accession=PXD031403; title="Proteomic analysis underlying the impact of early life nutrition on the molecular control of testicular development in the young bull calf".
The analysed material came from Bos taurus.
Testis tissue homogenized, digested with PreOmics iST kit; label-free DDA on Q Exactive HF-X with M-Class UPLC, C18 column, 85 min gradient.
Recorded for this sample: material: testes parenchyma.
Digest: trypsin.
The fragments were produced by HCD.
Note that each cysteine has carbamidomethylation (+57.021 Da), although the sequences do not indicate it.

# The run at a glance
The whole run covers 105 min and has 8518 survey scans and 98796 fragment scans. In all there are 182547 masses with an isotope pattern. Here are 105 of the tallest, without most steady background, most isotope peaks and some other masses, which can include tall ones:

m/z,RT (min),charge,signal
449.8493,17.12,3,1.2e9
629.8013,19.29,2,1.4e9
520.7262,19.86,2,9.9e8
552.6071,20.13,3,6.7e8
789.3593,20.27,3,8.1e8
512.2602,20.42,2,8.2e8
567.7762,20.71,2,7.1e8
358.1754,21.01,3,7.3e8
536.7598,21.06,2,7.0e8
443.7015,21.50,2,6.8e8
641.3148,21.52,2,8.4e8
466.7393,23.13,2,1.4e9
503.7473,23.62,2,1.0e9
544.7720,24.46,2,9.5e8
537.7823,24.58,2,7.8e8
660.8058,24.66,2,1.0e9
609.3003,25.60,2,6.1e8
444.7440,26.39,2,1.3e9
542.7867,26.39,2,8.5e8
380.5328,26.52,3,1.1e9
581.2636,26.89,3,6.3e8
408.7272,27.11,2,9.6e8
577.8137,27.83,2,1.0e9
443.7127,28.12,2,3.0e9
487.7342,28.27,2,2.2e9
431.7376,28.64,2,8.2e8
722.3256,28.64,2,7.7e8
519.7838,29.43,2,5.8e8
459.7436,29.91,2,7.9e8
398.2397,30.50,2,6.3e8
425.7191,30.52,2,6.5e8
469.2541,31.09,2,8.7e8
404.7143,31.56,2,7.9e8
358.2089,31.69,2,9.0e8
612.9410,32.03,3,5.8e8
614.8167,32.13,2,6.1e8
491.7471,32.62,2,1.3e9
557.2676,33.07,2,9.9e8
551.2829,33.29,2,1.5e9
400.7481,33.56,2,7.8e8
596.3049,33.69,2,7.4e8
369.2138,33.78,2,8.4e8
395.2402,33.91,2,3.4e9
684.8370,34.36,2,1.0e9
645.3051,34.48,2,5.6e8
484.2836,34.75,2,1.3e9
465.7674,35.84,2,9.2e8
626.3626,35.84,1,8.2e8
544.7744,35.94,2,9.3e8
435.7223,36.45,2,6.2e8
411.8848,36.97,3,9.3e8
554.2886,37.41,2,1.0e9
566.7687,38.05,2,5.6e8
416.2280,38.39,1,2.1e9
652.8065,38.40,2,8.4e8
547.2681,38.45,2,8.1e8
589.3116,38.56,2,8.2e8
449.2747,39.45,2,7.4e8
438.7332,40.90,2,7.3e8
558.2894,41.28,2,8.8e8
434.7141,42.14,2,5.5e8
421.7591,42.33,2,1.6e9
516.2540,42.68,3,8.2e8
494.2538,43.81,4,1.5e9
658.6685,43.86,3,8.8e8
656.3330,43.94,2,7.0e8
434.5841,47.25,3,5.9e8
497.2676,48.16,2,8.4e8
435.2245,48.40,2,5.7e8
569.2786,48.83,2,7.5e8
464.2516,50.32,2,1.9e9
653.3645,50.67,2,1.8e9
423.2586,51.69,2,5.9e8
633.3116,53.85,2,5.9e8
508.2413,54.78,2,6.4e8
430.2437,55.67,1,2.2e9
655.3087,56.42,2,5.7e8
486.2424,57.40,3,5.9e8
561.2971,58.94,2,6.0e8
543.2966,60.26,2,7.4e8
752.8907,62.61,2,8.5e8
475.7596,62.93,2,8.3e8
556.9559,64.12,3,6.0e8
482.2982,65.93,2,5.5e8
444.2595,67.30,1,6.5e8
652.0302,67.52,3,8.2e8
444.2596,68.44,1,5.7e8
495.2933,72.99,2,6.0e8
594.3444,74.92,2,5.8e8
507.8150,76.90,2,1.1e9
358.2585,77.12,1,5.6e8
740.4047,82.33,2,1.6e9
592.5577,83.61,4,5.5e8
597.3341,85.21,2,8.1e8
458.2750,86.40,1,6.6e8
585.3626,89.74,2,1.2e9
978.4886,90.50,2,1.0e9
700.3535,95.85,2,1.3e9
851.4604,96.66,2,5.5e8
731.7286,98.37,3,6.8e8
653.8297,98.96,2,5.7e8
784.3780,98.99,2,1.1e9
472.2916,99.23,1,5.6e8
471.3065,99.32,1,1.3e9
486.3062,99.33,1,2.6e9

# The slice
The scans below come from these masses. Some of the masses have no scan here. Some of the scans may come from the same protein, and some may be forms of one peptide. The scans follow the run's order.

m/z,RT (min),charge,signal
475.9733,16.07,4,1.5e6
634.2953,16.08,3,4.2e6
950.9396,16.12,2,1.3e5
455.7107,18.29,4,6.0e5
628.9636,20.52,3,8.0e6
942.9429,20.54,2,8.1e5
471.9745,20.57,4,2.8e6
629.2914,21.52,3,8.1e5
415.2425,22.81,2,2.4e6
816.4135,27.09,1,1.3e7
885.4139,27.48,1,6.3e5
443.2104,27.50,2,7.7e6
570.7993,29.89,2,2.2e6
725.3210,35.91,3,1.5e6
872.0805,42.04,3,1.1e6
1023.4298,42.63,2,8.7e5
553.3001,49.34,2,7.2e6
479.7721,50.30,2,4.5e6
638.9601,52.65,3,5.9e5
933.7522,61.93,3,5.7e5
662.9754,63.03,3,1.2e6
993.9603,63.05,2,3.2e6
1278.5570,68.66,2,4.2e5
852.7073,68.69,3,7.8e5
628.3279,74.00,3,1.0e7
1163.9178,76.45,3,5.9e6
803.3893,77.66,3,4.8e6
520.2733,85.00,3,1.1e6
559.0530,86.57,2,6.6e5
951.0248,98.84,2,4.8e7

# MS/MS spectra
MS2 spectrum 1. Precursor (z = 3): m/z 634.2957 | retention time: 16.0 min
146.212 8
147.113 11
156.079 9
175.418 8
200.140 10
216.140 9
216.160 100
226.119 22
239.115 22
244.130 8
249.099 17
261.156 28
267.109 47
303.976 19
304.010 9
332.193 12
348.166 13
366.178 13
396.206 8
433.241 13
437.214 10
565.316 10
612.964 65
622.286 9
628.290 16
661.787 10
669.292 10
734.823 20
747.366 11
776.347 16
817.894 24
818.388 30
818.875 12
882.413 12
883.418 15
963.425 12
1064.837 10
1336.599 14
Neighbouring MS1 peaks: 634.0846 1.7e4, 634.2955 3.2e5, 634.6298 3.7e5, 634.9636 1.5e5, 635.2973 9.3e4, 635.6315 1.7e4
Top hit: HEVAKPEM[Oxidation]SENAETANK (confidence 0.99)
From: LIM domain and actin binding 1 (LIMA1, E1BDU8)
Interpreted peaks: 147.113 = y1; 200.140 = int. AK; 239.115 = a2; 244.130 = y2-NH3; 249.099 = b2-H2O; 261.156 = y2; 267.109 = b2; 332.193 = y3; 348.166 = b3-H2O; 366.178 = b3; 396.206 = b7 2+; 433.241 = y4; 437.214 = b4; 565.316 = b5; 612.964 = p-CH4SO 3+; 628.290 = p-H2O 3+; 661.787 = b12-NH3 2+; 734.823 = b13 2+; 747.366 = y7; 776.347 = b14-H2O 2+; 817.894 = y15 2+; 882.413 = y16 2+

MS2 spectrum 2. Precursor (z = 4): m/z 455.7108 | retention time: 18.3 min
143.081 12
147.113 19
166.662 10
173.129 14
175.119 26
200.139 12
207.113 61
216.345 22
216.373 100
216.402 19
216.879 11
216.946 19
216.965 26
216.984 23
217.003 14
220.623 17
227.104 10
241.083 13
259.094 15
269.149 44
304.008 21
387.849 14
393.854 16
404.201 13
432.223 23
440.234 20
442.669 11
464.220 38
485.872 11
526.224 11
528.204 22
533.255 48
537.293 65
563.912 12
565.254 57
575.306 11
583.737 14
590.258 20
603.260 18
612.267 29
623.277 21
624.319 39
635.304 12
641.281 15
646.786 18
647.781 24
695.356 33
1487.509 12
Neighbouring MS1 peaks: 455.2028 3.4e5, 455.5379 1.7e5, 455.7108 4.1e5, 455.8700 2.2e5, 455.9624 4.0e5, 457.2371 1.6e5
Top hit: LSEHSSPEEEASPHQR (confidence 0.90)
From: Protein phosphatase 1 regulatory subunit 1B (PPP1R1B, P07516)
Interpreted peaks: 173.129 = a2; 175.119 = y1; 220.623 = y3 2+; 269.149 = y4 2+; 393.854 = y10 3+; 440.234 = y3; 537.293 = y4; 623.277 = b6-H2O; 624.319 = y5; 641.281 = b6; 695.356 = y6

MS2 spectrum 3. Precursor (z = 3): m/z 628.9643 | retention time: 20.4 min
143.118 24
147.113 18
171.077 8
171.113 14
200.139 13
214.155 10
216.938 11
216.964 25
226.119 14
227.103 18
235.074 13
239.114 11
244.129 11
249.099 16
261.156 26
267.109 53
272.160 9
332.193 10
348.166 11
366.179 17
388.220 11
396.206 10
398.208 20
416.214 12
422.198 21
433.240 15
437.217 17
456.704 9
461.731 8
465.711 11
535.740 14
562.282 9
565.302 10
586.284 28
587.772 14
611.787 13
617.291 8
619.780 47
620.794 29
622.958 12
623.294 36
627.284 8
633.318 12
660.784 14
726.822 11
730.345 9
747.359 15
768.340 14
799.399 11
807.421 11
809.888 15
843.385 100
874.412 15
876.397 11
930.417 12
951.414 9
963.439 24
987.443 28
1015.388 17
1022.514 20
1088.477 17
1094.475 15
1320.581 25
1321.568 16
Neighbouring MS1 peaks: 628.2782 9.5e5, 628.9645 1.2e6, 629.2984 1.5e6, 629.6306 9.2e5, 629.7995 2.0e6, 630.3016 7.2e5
Compared with scan 1, the neutral mass is about 15.99 Da lighter. The peaks in common include scan 1's b3, b4, b7 2+, y1, y2, y3, y4 and y7. Shifted by that mass, divided by the ion's charge: scan 1's b13 2+ to 726.822, y15 2+ to 809.888, y16 2+ to 874.412.
Top hit: HEVAKPEMSENAETANK (confidence 0.99)
From: LIM domain and actin binding 1 (LIMA1, E1BDU8)
Interpreted peaks: 143.118 = int. VA-CO; 147.113 = y1; 171.113 = int. VA; 200.139 = int. AK; 227.103 = int. PE; 239.114 = a2; 244.129 = y2-NH3; 249.099 = b2-H2O; 261.156 = y2; 267.109 = b2; 332.193 = y3; 348.166 = b3-H2O; 366.179 = b3; 396.206 = b7 2+; 416.214 = y4-NH3; 433.240 = y4; 437.217 = b4; 461.731 = b8 2+; 562.282 = y5; 565.302 = b5; 622.958 = p-H2O 3+; 623.294 = p-NH3 3+; 633.318 = y6; 660.784 = y12 2+; 726.822 = b13 2+; 730.345 = y7-NH3; 747.359 = y7; 768.340 = b14-H2O 2+; 809.888 = y15 2+; 874.412 = y16 2+; 876.397 = y8; 963.439 = y9; 1094.475 = y10; 1320.581 = y12

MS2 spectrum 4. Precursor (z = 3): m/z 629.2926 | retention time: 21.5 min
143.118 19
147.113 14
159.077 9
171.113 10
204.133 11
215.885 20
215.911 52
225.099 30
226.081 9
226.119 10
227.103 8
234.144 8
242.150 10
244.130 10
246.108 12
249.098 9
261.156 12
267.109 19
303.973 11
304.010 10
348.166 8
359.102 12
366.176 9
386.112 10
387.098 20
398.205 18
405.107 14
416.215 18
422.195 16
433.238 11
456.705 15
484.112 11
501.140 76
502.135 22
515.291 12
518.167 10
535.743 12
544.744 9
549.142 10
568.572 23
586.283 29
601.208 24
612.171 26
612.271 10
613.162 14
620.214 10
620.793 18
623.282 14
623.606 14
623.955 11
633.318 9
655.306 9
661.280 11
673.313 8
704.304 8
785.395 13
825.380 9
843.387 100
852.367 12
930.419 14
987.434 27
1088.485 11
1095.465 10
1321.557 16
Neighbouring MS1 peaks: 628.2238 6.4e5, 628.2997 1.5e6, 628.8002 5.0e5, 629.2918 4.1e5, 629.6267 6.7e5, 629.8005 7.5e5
Compared with scan 3, the neutral mass is about 0.98 Da heavier. Recurring here: that scan's b2, b3, y1, y2, y4 and y6. Shifted by that mass, divided by the ion's charge: that scan's y10 to 1095.465, y12 to 1321.557, y12 2+ to 661.280.
Top hit: HEVAKPEMSEN[Deamidated]AETANK (confidence 0.95)
From: LIM domain and actin binding 1 (LIMA1, E1BDU8)
Interpreted peaks: 147.113 = y1; 244.130 = y2-NH3; 249.098 = b2-H2O; 261.156 = y2; 267.109 = b2; 348.166 = b3-H2O; 366.176 = b3; 416.215 = y4-NH3; 433.238 = y4; 623.282 = p-H2O 3+; 623.606 = p-NH3 3+; 633.318 = y6; 661.280 = y12 2+; 1095.465 = y10; 1321.557 = y12

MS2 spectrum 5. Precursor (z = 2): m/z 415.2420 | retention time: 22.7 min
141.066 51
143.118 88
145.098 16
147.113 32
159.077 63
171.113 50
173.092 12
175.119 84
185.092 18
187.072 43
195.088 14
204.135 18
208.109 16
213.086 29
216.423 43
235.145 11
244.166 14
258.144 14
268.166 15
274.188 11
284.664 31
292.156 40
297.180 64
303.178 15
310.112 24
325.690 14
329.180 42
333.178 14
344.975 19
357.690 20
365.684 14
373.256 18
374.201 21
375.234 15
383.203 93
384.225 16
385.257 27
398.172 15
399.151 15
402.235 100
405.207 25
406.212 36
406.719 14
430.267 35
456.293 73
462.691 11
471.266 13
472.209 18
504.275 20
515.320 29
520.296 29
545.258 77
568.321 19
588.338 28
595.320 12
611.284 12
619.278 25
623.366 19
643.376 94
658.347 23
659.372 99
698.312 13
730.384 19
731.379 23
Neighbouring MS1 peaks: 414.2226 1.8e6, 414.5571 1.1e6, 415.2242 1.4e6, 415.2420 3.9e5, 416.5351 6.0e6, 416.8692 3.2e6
Top hit: AVASAPSVK (confidence 0.99)
From: Protein scribble homolog (SCRIB, A0A3Q1LUY1)
Interpreted peaks: 143.118 = a2; 147.113 = y1; 171.113 = b2; 329.180 = b4; 430.267 = y4; 588.338 = y6; 659.372 = y7

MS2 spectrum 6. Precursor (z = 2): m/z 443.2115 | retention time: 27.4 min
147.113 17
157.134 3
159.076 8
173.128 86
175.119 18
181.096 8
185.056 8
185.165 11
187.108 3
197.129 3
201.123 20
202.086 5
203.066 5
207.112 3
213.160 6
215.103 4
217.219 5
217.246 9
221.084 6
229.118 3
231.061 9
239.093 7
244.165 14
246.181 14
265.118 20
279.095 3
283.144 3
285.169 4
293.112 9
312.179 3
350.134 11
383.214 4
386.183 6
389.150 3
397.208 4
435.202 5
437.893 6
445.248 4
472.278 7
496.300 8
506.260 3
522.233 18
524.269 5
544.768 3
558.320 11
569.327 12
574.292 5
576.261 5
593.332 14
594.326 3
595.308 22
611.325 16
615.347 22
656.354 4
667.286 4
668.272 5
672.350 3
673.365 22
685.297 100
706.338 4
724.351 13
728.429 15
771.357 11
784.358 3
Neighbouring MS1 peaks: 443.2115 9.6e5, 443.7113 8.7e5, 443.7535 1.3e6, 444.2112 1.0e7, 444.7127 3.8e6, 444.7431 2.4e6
Top hit: TVYSMER (confidence 0.99)
From: LIM domain and actin binding 1 (LIMA1, E1BDU8)
Interpreted peaks: 173.128 = a2; 175.119 = y1; 201.123 = b2; 435.202 = y3; 522.233 = y4; 667.286 = y5-H2O; 668.272 = y5-NH3; 685.297 = y5; 784.358 = y6

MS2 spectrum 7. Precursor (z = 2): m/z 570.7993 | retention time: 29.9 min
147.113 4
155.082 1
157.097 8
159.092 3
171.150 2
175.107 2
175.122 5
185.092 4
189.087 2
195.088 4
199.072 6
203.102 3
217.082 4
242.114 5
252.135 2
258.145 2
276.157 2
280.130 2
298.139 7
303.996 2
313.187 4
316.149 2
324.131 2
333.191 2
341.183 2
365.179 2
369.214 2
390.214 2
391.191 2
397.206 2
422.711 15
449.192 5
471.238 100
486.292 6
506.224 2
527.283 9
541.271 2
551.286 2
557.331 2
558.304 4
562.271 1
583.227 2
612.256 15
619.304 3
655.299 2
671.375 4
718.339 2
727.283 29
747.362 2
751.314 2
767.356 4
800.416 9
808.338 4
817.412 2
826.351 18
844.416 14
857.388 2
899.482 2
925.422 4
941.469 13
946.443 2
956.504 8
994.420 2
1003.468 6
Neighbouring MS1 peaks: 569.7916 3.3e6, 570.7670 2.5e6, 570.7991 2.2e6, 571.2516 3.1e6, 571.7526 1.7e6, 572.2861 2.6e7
Top hit: SPGVENAPIEK (confidence 0.99)
From: LIM domain and actin binding 1 (LIMA1, E1BDU8)
Interpreted peaks: 147.113 = y1; 157.097 = a2; 185.092 = b2; 242.114 = b3; 258.145 = y2-H2O; 276.157 = y2; 313.187 = a4; 341.183 = b4; 486.292 = y4; 527.283 = y10 2+; 557.331 = y5; 655.299 = b7; 671.375 = y6; 800.416 = y7; 899.482 = y8; 956.504 = y9

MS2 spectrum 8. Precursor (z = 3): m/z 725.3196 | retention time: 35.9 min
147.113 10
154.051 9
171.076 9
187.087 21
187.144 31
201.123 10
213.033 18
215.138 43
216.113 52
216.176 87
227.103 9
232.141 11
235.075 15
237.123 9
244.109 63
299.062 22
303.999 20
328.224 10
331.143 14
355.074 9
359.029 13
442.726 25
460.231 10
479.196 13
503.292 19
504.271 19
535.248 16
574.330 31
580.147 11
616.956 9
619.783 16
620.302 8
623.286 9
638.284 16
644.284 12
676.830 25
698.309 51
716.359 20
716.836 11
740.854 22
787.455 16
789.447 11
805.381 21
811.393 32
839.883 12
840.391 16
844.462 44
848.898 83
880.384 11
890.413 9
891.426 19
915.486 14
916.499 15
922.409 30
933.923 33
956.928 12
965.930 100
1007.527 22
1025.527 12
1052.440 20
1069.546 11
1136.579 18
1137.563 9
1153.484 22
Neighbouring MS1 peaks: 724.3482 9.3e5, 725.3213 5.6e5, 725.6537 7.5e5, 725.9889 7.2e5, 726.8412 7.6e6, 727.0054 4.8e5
Top hit: GWSM[Oxidation]SEQSEEYGGGVAAERK (confidence 0.99)
From: LIM domain and actin binding 1 (LIMA1, E1BDU8)
Interpreted peaks: 147.113 = y1; 216.113 = a2; 235.075 = int. SM[Oxidation]; 244.109 = b2; 331.143 = b3; 503.292 = y4; 504.271 = y10 2+; 574.330 = y5; 676.830 = y13 2+; 740.854 = y14 2+; 787.455 = y8; 805.381 = y15 2+; 839.883 = y16-H2O 2+; 840.391 = y16-NH3 2+; 844.462 = y9; 848.898 = y16 2+; 890.413 = y17-CH4SO 2+; 922.409 = y17 2+; 956.928 = y18-H2O 2+; 965.930 = y18 2+; 1007.527 = y10; 1136.579 = y11

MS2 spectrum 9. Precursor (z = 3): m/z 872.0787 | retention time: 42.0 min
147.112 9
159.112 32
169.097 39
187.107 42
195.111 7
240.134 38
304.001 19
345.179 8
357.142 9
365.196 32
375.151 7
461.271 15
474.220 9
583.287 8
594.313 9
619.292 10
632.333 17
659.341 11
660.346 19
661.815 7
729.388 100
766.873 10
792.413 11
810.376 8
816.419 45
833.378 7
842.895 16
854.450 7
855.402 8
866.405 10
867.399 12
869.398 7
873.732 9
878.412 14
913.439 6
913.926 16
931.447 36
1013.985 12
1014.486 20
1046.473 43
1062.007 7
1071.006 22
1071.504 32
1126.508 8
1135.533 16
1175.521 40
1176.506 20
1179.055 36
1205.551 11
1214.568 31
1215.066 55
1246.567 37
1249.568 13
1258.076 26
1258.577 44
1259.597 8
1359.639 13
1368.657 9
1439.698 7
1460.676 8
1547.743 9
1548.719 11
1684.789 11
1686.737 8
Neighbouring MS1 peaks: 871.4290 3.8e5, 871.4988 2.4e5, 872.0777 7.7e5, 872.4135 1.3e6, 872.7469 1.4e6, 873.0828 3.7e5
Top hit: VSASENSLAAHSTLAEDDSPGNSQVK (confidence 0.99)
From: LIM domain and actin binding 1 (LIMA1, E1BDU8)
Interpreted peaks: 147.112 = y1; 159.112 = a2; 169.097 = b2-H2O; 187.107 = b2; 240.134 = b3-H2O; 345.179 = b4; 357.142 = int. DSPG; 365.196 = y7 2+; 375.151 = int. SASE; 461.271 = y4; 474.220 = b5; 619.292 = b13-H2O 2+; 632.333 = y6; 729.388 = y7; 816.419 = y8; 833.378 = b17-H2O 2+; 842.895 = y16 2+; 866.405 = p-NH3 3+; 869.398 = y17-H2O 2+; 878.412 = y17 2+; 913.439 = b10-NH3; 913.926 = y18 2+; 931.447 = y9; 1013.985 = y20 2+; 1014.486 = y20 2+ iso1; 1046.473 = y10; 1062.007 = y21-H2O 2+; 1071.006 = y21 2+; 1071.504 = y21 2+ iso1; 1126.508 = y22-H2O 2+; 1135.533 = y22 2+; 1175.521 = y11; 1176.506 = b24-NH3 2+; 1179.055 = y23 2+; 1205.551 = y24-H2O 2+; 1214.568 = y24 2+; 1215.066 = y24 2+ iso1; 1246.567 = y12; 1249.568 = y25-NH3 2+; 1258.076 = y25 2+; 1258.577 = y25 2+ iso1; 1359.639 = y13; 1368.657 = b14; 1439.698 = b15; 1460.676 = y14; 1547.743 = y15; 1684.789 = y16

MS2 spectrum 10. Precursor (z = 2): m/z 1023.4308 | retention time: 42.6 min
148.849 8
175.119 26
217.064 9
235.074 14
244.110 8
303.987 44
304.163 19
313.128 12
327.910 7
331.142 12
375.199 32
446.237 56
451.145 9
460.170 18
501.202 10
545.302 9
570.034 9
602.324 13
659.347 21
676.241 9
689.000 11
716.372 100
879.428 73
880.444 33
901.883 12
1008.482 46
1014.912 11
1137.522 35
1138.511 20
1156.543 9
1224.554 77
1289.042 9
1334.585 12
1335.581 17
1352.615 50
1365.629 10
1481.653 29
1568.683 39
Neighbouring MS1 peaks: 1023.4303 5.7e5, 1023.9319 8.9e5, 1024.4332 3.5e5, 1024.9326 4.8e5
Compared with scan 8, the neutral mass is about 128.09 Da lighter. Recurring here: that scan's b2 and b3. Shifted by that mass: scan 8's y4 to 375.199 (y3 here), y5 to 446.237 (y4 here), y9 to 716.372 (y8 here), y10 to 879.428 (y9 here), y11 to 1008.482 (y10 here).
Top hit: GWSM[Oxidation]SEQSEEYGGGVAAER (confidence 0.99)
From: LIM domain and actin binding 1 (LIMA1, E1BDU8)
Interpreted peaks: 175.119 = y1; 217.064 = int. SM[Oxidation]-H2O; 235.074 = int. SM[Oxidation]; 244.110 = b2; 304.163 = y2; 313.128 = b3-H2O; 331.142 = b3; 375.199 = y3; 446.237 = y4; 460.170 = b4-H2O; 545.302 = y5; 602.324 = y6; 659.347 = y7; 676.241 = b6-H2O; 716.372 = y8; 879.428 = y9; 901.883 = y17 2+; 1008.482 = y10; 1014.912 = p-NH3 2+; 1137.522 = y11; 1224.554 = y12; 1334.585 = y13-H2O; 1335.581 = y13-NH3; 1352.615 = y13; 1481.653 = y14; 1568.683 = y15

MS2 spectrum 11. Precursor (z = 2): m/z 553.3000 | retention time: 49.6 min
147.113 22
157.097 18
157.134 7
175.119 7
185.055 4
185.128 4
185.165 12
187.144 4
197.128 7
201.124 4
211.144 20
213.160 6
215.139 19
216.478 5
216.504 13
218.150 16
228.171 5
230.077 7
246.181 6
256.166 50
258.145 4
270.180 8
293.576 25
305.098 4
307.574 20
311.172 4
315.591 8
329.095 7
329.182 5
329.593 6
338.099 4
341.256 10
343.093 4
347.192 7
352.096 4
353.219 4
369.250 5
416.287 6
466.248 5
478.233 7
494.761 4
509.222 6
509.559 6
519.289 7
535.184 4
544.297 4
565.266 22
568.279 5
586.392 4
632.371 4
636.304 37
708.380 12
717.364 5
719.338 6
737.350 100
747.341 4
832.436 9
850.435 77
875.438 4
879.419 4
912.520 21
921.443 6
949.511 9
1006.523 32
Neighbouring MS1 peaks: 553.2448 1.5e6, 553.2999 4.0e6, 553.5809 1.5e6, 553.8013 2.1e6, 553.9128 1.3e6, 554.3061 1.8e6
Top hit: VGVLTASMEAK (confidence 0.99)
From: LIM domain and actin binding 1 (LIMA1, E1BDU8)
Interpreted peaks: 147.113 = y1; 157.097 = b2; 185.165 = int. VL-CO; 187.144 = int. LT-CO; 197.128 = int. LT-H2O; 201.124 = y2-NH3; 213.160 = int. VL; 215.139 = int. LT; 218.150 = y2; 228.171 = a3; 256.166 = b3; 270.180 = int. GVL; 329.182 = y3-H2O; 341.256 = a4; 347.192 = y3; 369.250 = b4; 466.248 = y9-H2O 2+; 478.233 = y4; 494.761 = y10-H2O 2+; 544.297 = p-H2O 2+; 565.266 = y5; 636.304 = y6; 719.338 = y7-H2O; 737.350 = y7; 850.435 = y8; 949.511 = y9; 1006.523 = y10

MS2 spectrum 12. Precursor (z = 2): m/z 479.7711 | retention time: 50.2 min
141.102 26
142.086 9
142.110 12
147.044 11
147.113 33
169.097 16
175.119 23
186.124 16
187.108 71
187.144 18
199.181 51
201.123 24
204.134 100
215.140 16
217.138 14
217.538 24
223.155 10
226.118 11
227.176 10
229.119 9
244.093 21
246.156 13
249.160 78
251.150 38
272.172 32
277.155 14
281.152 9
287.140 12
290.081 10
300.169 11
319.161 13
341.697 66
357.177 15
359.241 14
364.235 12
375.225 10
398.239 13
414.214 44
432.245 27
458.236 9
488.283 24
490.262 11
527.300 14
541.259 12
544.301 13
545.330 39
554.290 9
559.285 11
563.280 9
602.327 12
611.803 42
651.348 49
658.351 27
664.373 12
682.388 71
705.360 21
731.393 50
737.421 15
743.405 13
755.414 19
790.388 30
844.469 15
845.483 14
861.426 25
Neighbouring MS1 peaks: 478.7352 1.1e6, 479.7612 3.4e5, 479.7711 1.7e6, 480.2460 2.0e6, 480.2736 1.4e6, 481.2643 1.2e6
Top hit: YLHLLDGK (confidence 0.99)
From: Leucine rich repeat containing 47 (LRRC47, A0AAA9TA93)
Interpreted peaks: 147.113 = y1; 186.124 = y2-H2O; 187.108 = y2-NH3; 199.181 = int. LL-CO; 201.123 = int. LD-CO; 204.134 = y2; 223.155 = int. LH-CO; 227.176 = int. LL; 229.119 = int. LD; 249.160 = a2; 251.150 = int. LH; 277.155 = b2; 319.161 = y3; 341.697 = y6 2+; 364.235 = int. LHL; 398.239 = y7 2+; 414.214 = b3; 432.245 = y4; 527.300 = b4; 545.330 = y5; 664.373 = y6-H2O; 682.388 = y6; 755.414 = b6

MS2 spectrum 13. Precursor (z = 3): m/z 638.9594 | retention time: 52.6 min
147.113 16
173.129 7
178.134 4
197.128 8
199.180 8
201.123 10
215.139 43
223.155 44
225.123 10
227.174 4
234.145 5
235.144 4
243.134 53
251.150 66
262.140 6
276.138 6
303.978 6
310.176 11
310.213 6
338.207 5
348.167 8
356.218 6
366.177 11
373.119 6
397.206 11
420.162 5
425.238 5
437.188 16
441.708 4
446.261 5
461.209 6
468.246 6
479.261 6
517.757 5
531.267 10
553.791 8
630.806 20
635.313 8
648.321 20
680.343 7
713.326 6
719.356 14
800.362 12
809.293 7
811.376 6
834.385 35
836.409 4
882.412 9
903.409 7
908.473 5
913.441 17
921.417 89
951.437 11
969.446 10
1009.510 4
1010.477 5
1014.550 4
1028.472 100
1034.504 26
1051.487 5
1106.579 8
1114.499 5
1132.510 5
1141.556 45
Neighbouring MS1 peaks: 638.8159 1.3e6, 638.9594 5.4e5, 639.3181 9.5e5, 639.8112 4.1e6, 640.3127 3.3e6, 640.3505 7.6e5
Top hit: GHAGNPCDPTDEGIFISK (confidence 0.90)
From: Protein scribble homolog (SCRIB, A0A3Q1LUY1)
Interpreted peaks: 147.113 = y1; 234.145 = y2; 420.162 = b5-NH3; 437.188 = b5; 553.791 = y10 2+; 809.293 = b8; 908.473 = y8; 1009.510 = y9; 1106.579 = y10
Further peaks fit a co-eluting peptide: HLDLSNMASYK, charge 2, m/z 639.81; its peaks: 251.150 = b2; 310.176 = y2; 366.177 = b3; 397.206 = y3; 468.246 = y4; 479.261 = b4; 713.326 = y6; 800.362 = y7; 811.376 = b7; 882.412 = b8; 913.441 = y8; 969.446 = b9; 1028.472 = y9; 1132.510 = b10; 1141.556 = y10

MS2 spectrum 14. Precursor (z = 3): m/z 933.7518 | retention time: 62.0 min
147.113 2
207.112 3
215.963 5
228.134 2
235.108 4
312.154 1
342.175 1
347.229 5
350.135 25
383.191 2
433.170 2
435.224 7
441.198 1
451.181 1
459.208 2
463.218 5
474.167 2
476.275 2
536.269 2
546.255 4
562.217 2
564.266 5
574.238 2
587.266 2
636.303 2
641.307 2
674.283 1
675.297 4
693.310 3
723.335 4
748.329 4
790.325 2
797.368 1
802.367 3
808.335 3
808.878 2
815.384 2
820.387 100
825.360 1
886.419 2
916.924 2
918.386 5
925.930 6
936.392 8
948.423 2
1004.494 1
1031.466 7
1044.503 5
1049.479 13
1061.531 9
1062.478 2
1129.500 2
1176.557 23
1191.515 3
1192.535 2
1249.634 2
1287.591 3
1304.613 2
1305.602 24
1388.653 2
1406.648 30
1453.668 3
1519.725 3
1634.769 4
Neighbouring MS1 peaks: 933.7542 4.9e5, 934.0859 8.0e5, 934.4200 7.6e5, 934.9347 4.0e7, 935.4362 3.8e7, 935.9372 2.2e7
Top hit: SRESPSFGM[Oxidation]GSENLIENGANLDESDK (confidence 0.60)
From: LIM domain and actin binding 1 (LIMA1, E1BDU8), if the peptide is right
Interpreted peaks: 147.113 = y1; 587.266 = y11-H2O 2+; 748.329 = b14 2+; 802.367 = y7-H2O; 948.423 = y9; 1062.478 = y10; 1191.515 = y11; 1287.591 = y12-NH3; 1304.613 = y12

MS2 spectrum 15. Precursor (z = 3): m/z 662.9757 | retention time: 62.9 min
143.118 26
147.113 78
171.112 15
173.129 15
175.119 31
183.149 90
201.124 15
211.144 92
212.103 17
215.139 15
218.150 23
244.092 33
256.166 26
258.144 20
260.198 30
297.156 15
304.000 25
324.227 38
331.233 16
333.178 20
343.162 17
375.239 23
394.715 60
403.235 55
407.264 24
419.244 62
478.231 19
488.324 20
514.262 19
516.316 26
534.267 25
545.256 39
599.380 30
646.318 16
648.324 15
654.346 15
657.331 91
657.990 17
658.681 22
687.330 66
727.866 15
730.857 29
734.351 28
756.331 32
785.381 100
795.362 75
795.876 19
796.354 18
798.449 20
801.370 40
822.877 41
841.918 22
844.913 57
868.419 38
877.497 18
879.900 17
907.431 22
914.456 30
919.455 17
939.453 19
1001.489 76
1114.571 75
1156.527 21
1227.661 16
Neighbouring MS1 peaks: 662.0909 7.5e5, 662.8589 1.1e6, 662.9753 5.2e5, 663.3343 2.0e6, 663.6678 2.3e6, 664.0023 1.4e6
Top hit: ENVPPGPEVCISYPDGEK (confidence 0.90)
From: LIM domain and actin binding 1 (LIMA1, E1BDU8)
Interpreted peaks: 147.113 = y1; 244.092 = b2; 258.144 = y2-H2O; 333.178 = y3; 343.162 = b3; 545.256 = y5; 795.362 = y7; 822.877 = y15 2+; 919.455 = b9

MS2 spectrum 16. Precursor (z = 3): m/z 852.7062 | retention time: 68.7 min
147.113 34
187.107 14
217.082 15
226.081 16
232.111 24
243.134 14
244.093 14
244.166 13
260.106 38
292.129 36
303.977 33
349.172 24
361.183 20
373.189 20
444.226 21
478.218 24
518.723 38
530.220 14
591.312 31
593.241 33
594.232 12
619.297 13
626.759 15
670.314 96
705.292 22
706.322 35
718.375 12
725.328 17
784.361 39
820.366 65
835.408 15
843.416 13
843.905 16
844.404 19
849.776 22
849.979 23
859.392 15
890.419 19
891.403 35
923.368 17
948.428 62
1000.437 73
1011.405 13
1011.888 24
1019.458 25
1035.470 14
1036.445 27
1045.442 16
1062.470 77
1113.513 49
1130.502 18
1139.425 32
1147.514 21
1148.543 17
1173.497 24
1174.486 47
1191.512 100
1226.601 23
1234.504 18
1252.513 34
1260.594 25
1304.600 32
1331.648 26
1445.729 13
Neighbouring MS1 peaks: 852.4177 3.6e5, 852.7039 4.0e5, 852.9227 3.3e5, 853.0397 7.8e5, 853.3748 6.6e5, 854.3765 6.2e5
Top hit: ESPSFGM[Oxidation]GSENLIENGANLDESDK (confidence 0.99)
From: LIM domain and actin binding 1 (LIMA1, E1BDU8)
Interpreted peaks: 147.113 = y1; 217.082 = b2; 292.129 = int. SFG; 349.172 = y3; 478.218 = y4; 530.220 = b5-H2O; 593.241 = y5; 706.322 = y6; 820.366 = y7; 891.403 = y8; 948.428 = y9; 1045.442 = y10-NH3; 1062.470 = y10; 1139.425 = b11; 1173.497 = y11-H2O; 1174.486 = y11-NH3; 1191.512 = y11; 1234.504 = b12-H2O; 1252.513 = b12; 1304.600 = y12
Further peaks fit a co-eluting peptide: CVIALQEGDVDTLDR, charge 2, m/z 852.42; its peaks: 260.106 = b2; 373.189 = b3; 444.226 = b4; 718.375 = y6; 890.419 = y8; 1019.458 = y9; 1331.648 = y12

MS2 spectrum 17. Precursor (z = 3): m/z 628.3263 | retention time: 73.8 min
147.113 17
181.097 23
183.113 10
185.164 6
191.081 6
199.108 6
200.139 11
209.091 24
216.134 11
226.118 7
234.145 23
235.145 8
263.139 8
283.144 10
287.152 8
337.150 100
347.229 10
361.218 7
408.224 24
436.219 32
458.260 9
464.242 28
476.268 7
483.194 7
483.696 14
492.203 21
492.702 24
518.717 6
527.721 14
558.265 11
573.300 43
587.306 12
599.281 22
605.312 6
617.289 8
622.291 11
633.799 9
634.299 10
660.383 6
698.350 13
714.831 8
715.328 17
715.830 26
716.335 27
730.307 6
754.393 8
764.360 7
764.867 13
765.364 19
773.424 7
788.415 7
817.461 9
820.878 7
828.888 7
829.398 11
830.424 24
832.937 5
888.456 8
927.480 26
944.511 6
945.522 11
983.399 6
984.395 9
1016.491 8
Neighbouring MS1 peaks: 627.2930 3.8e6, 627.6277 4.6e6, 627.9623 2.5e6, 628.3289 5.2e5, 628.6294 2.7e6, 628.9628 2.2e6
Top hit: KWENPVLGADSLPDSVR (confidence 0.90)
From: LIM domain and actin binding 1 (LIMA1, E1BDU8)
Interpreted peaks: 287.152 = y5 2+; 361.218 = y3; 436.219 = y8-NH3 2+; 558.265 = b4; 573.300 = y5; 754.393 = b6; 773.424 = y7; 888.456 = y8; 1016.491 = y10

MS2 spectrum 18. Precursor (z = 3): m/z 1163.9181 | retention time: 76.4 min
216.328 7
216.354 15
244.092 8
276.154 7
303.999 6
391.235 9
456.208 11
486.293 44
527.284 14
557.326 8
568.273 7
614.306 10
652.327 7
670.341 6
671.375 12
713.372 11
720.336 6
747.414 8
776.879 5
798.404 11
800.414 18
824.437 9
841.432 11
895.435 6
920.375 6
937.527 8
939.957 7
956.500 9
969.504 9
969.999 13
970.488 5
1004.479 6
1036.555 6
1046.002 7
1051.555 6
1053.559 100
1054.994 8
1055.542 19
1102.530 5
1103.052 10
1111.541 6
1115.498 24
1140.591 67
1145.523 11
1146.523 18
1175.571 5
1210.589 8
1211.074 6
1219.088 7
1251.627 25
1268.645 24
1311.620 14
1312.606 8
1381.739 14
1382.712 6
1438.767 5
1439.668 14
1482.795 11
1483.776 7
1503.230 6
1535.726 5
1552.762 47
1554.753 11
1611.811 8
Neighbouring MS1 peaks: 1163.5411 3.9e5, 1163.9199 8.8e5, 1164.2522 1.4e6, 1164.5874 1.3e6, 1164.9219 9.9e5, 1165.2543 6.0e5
Compared with scan 7, the neutral mass is about 2349.15 Da heavier. Shared peaks include scan 7's y2, y4, y5, y6, y7, y9 and y10 2+.
Top hit: NENEETLERPVQLPSAAETLQSPGVENAPIEK (confidence 0.99)
From: LIM domain and actin binding 1 (LIMA1, E1BDU8)
Interpreted peaks: 244.092 = b2; 276.154 = y2; 456.208 = int. PSAAE; 486.293 = y4; 527.284 = y10 2+; 557.326 = y5; 568.273 = int. PGVENA; 671.375 = y6; 720.336 = b12 2+; 776.879 = b13 2+; 800.414 = y7; 895.435 = b16-H2O 2+; 939.957 = b17 2+; 956.500 = y9; 969.504 = y19 2+; 969.999 = y19 2+ iso1; 1004.479 = b18 2+; 1046.002 = b19-H2O 2+; 1053.559 = y10; 1054.994 = b19 2+; 1102.530 = b20-H2O 2+; 1103.052 = b20-NH3 2+; 1111.541 = b20 2+; 1115.498 = b9; 1140.591 = y11; 1175.571 = b21 2+; 1210.589 = b22-NH3 2+; 1219.088 = b22 2+; 1251.627 = y12-NH3; 1268.645 = y12; 1311.620 = b11; 1381.739 = y13; 1439.668 = b12; 1482.795 = y14; 1535.726 = b13-NH3; 1552.762 = b13; 1611.811 = y15

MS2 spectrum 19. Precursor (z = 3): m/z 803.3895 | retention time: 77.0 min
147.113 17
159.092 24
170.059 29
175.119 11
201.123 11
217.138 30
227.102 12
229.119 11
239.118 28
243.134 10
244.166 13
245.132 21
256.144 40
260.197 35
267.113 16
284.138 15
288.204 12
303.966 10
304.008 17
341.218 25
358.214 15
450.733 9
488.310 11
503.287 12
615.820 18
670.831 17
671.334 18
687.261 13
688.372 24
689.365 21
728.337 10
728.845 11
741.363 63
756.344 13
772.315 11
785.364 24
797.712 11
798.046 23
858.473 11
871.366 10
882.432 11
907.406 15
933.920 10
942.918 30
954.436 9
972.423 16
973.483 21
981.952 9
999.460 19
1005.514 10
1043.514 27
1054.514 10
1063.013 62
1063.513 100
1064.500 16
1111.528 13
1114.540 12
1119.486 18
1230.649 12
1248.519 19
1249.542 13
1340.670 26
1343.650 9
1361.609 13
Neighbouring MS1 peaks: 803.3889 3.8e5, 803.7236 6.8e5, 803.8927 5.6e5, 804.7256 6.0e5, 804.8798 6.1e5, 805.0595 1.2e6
Top hit: WPPEDDISKPEAPEDVDLDLK (confidence 0.90)
From: LIM domain and actin binding 1 (LIMA1, E1BDU8)
Interpreted peaks: 147.113 = y1; 159.092 = W immonium; 256.144 = a2; 260.197 = y2; 284.138 = b2; 488.310 = y4; 670.831 = y12 2+; 671.334 = y12 2+ iso1; 741.363 = y20 3+; 797.712 = p-NH3 3+; 798.046 = p-NH3 3+ iso1; 1043.514 = y9; 1054.514 = y19-NH3 2+; 1063.013 = y19 2+; 1063.513 = y19 2+ iso1; 1111.528 = y20 2+; 1340.670 = y12

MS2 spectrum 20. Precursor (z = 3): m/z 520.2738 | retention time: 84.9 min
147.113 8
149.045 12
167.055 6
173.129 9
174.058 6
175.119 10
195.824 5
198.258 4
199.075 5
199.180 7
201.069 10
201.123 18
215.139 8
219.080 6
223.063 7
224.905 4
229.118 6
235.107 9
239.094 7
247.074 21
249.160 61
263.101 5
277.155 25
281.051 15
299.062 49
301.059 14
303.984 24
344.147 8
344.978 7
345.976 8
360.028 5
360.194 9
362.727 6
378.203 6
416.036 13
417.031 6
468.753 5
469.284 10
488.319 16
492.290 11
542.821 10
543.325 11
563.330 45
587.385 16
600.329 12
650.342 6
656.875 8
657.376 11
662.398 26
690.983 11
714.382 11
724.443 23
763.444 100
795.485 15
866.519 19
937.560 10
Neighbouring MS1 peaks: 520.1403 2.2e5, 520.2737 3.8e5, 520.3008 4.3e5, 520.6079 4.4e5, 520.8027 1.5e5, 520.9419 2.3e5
Top hit: MDLDFAAAHVTVLR (confidence 0.99)
From: Leucine rich repeat containing 47 (LRRC47, A0AAA9TA93)
Interpreted peaks: 175.119 = y1; 219.080 = a2; 247.074 = b2; 344.147 = int. DLD; 362.727 = y6 2+; 469.284 = y9 2+; 488.319 = y4; 542.821 = y10 2+; 543.325 = y10 2+ iso1; 587.385 = y5; 600.329 = y11 2+; 656.875 = y12 2+; 657.376 = y12 2+ iso1; 714.382 = y13 2+; 724.443 = y6; 795.485 = y7; 866.519 = y8; 937.560 = y9
Further peaks fit a co-eluting peptide: YLTVAAVFR, charge 2, m/z 520.30; its peaks: 277.155 = b2; 378.203 = b3; 492.290 = y4; 563.330 = y5; 662.398 = y6; 763.444 = y7

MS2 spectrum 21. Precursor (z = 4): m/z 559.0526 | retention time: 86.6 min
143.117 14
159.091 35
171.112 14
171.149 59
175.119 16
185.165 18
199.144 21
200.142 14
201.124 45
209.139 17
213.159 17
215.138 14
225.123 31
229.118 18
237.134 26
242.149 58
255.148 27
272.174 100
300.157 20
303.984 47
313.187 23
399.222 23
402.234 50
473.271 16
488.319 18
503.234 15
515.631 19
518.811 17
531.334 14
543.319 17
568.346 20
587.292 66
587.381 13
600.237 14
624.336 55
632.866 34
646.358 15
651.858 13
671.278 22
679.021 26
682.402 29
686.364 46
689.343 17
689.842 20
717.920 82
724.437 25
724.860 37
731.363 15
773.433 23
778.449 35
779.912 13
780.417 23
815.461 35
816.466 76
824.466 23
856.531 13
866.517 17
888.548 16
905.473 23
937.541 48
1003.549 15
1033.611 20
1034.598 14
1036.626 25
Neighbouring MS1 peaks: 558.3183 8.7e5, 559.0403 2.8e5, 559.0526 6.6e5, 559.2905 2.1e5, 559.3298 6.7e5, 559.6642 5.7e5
Top hit: VVYPSKMDLDFAAAHVTVLR at M+1 (confidence 0.90)
From: Leucine rich repeat containing 47 (LRRC47, A0AAA9TA93)
Interpreted peaks: 171.149 = a2; 175.119 = y1; 199.144 = b2; 242.149 = y6 3+; 313.187 = y9 3+; 488.319 = y4; 587.381 = y5; 624.336 = y17 3+; 724.437 = y6; 778.449 = y7-NH3; 779.912 = y14 2+; 780.417 = y14 2+ iso1; 866.517 = y8; 937.541 = y9

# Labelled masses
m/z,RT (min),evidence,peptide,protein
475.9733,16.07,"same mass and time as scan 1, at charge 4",HEVAKPEM[Oxidation]SENAETANK,LIMA1
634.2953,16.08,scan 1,HEVAKPEM[Oxidation]SENAETANK,LIMA1
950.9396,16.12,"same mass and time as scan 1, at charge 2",HEVAKPEM[Oxidation]SENAETANK,LIMA1
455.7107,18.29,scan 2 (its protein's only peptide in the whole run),LSEHSSPEEEASPHQR,PPP1R1B (rests on one peptide)
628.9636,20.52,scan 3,HEVAKPEMSENAETANK,LIMA1
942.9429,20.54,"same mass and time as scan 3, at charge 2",HEVAKPEMSENAETANK,LIMA1
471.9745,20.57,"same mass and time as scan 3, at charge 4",HEVAKPEMSENAETANK,LIMA1
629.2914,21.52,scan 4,HEVAKPEMSEN[Deamidated]AETANK,LIMA1
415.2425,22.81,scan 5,AVASAPSVK,SCRIB
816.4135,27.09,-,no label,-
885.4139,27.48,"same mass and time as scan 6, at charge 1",TVYSMER,LIMA1
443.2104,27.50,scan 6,TVYSMER,LIMA1
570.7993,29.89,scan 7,SPGVENAPIEK,LIMA1
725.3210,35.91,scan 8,GWSM[Oxidation]SEQSEEYGGGVAAERK,LIMA1
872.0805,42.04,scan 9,VSASENSLAAHSTLAEDDSPGNSQVK,LIMA1
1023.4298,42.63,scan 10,GWSM[Oxidation]SEQSEEYGGGVAAER,LIMA1
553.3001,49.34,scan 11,VGVLTASMEAK,LIMA1
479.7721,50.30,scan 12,YLHLLDGK,LRRC47
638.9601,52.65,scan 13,GHAGNPCDPTDEGIFISK,SCRIB
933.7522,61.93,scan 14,SRESPSFGM[Oxidation]GSENLIENGANLDESDK (uncertain),"LIMA1, if the peptide is right"
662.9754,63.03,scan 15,ENVPPGPEVCISYPDGEK,LIMA1
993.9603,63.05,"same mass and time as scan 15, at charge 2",ENVPPGPEVCISYPDGEK,LIMA1
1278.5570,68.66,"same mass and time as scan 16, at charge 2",ESPSFGM[Oxidation]GSENLIENGANLDESDK,LIMA1
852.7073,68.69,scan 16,ESPSFGM[Oxidation]GSENLIENGANLDESDK,LIMA1
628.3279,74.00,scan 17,KWENPVLGADSLPDSVR,LIMA1
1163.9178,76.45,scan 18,NENEETLERPVQLPSAAETLQSPGVENAPIEK,LIMA1
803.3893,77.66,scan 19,WPPEDDISKPEAPEDVDLDLK,LIMA1
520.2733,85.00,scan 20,MDLDFAAAHVTVLR,LRRC47
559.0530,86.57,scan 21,VVYPSKMDLDFAAAHVTVLR at M+1,LRRC47
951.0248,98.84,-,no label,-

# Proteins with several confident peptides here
- Scans 1, 3, 4, 6, 7, 8, 9, 10, 11, 15, 16, 17, 18 and 19: 12 peptides of LIM domain and actin binding 1 (LIMA1, E1BDU8). These scans cover residues 75-91, 170-186, 307-350, 397-403, 470-512, 557-577, 616-635 and 670-693 of its 761 residues. Scan 14 may belong here too.
- Scans 5 and 13: 2 peptides of Protein scribble homolog (SCRIB, A0A3Q1LUY1). These scans cover residues 685-693 and 1103-1120 of its 1603 residues.
- Scans 12, 20 and 21: 3 peptides of Leucine rich repeat containing 47 (LRRC47, A0AAA9TA93). These scans cover residues 508-515 and 634-653 of its 653 residues.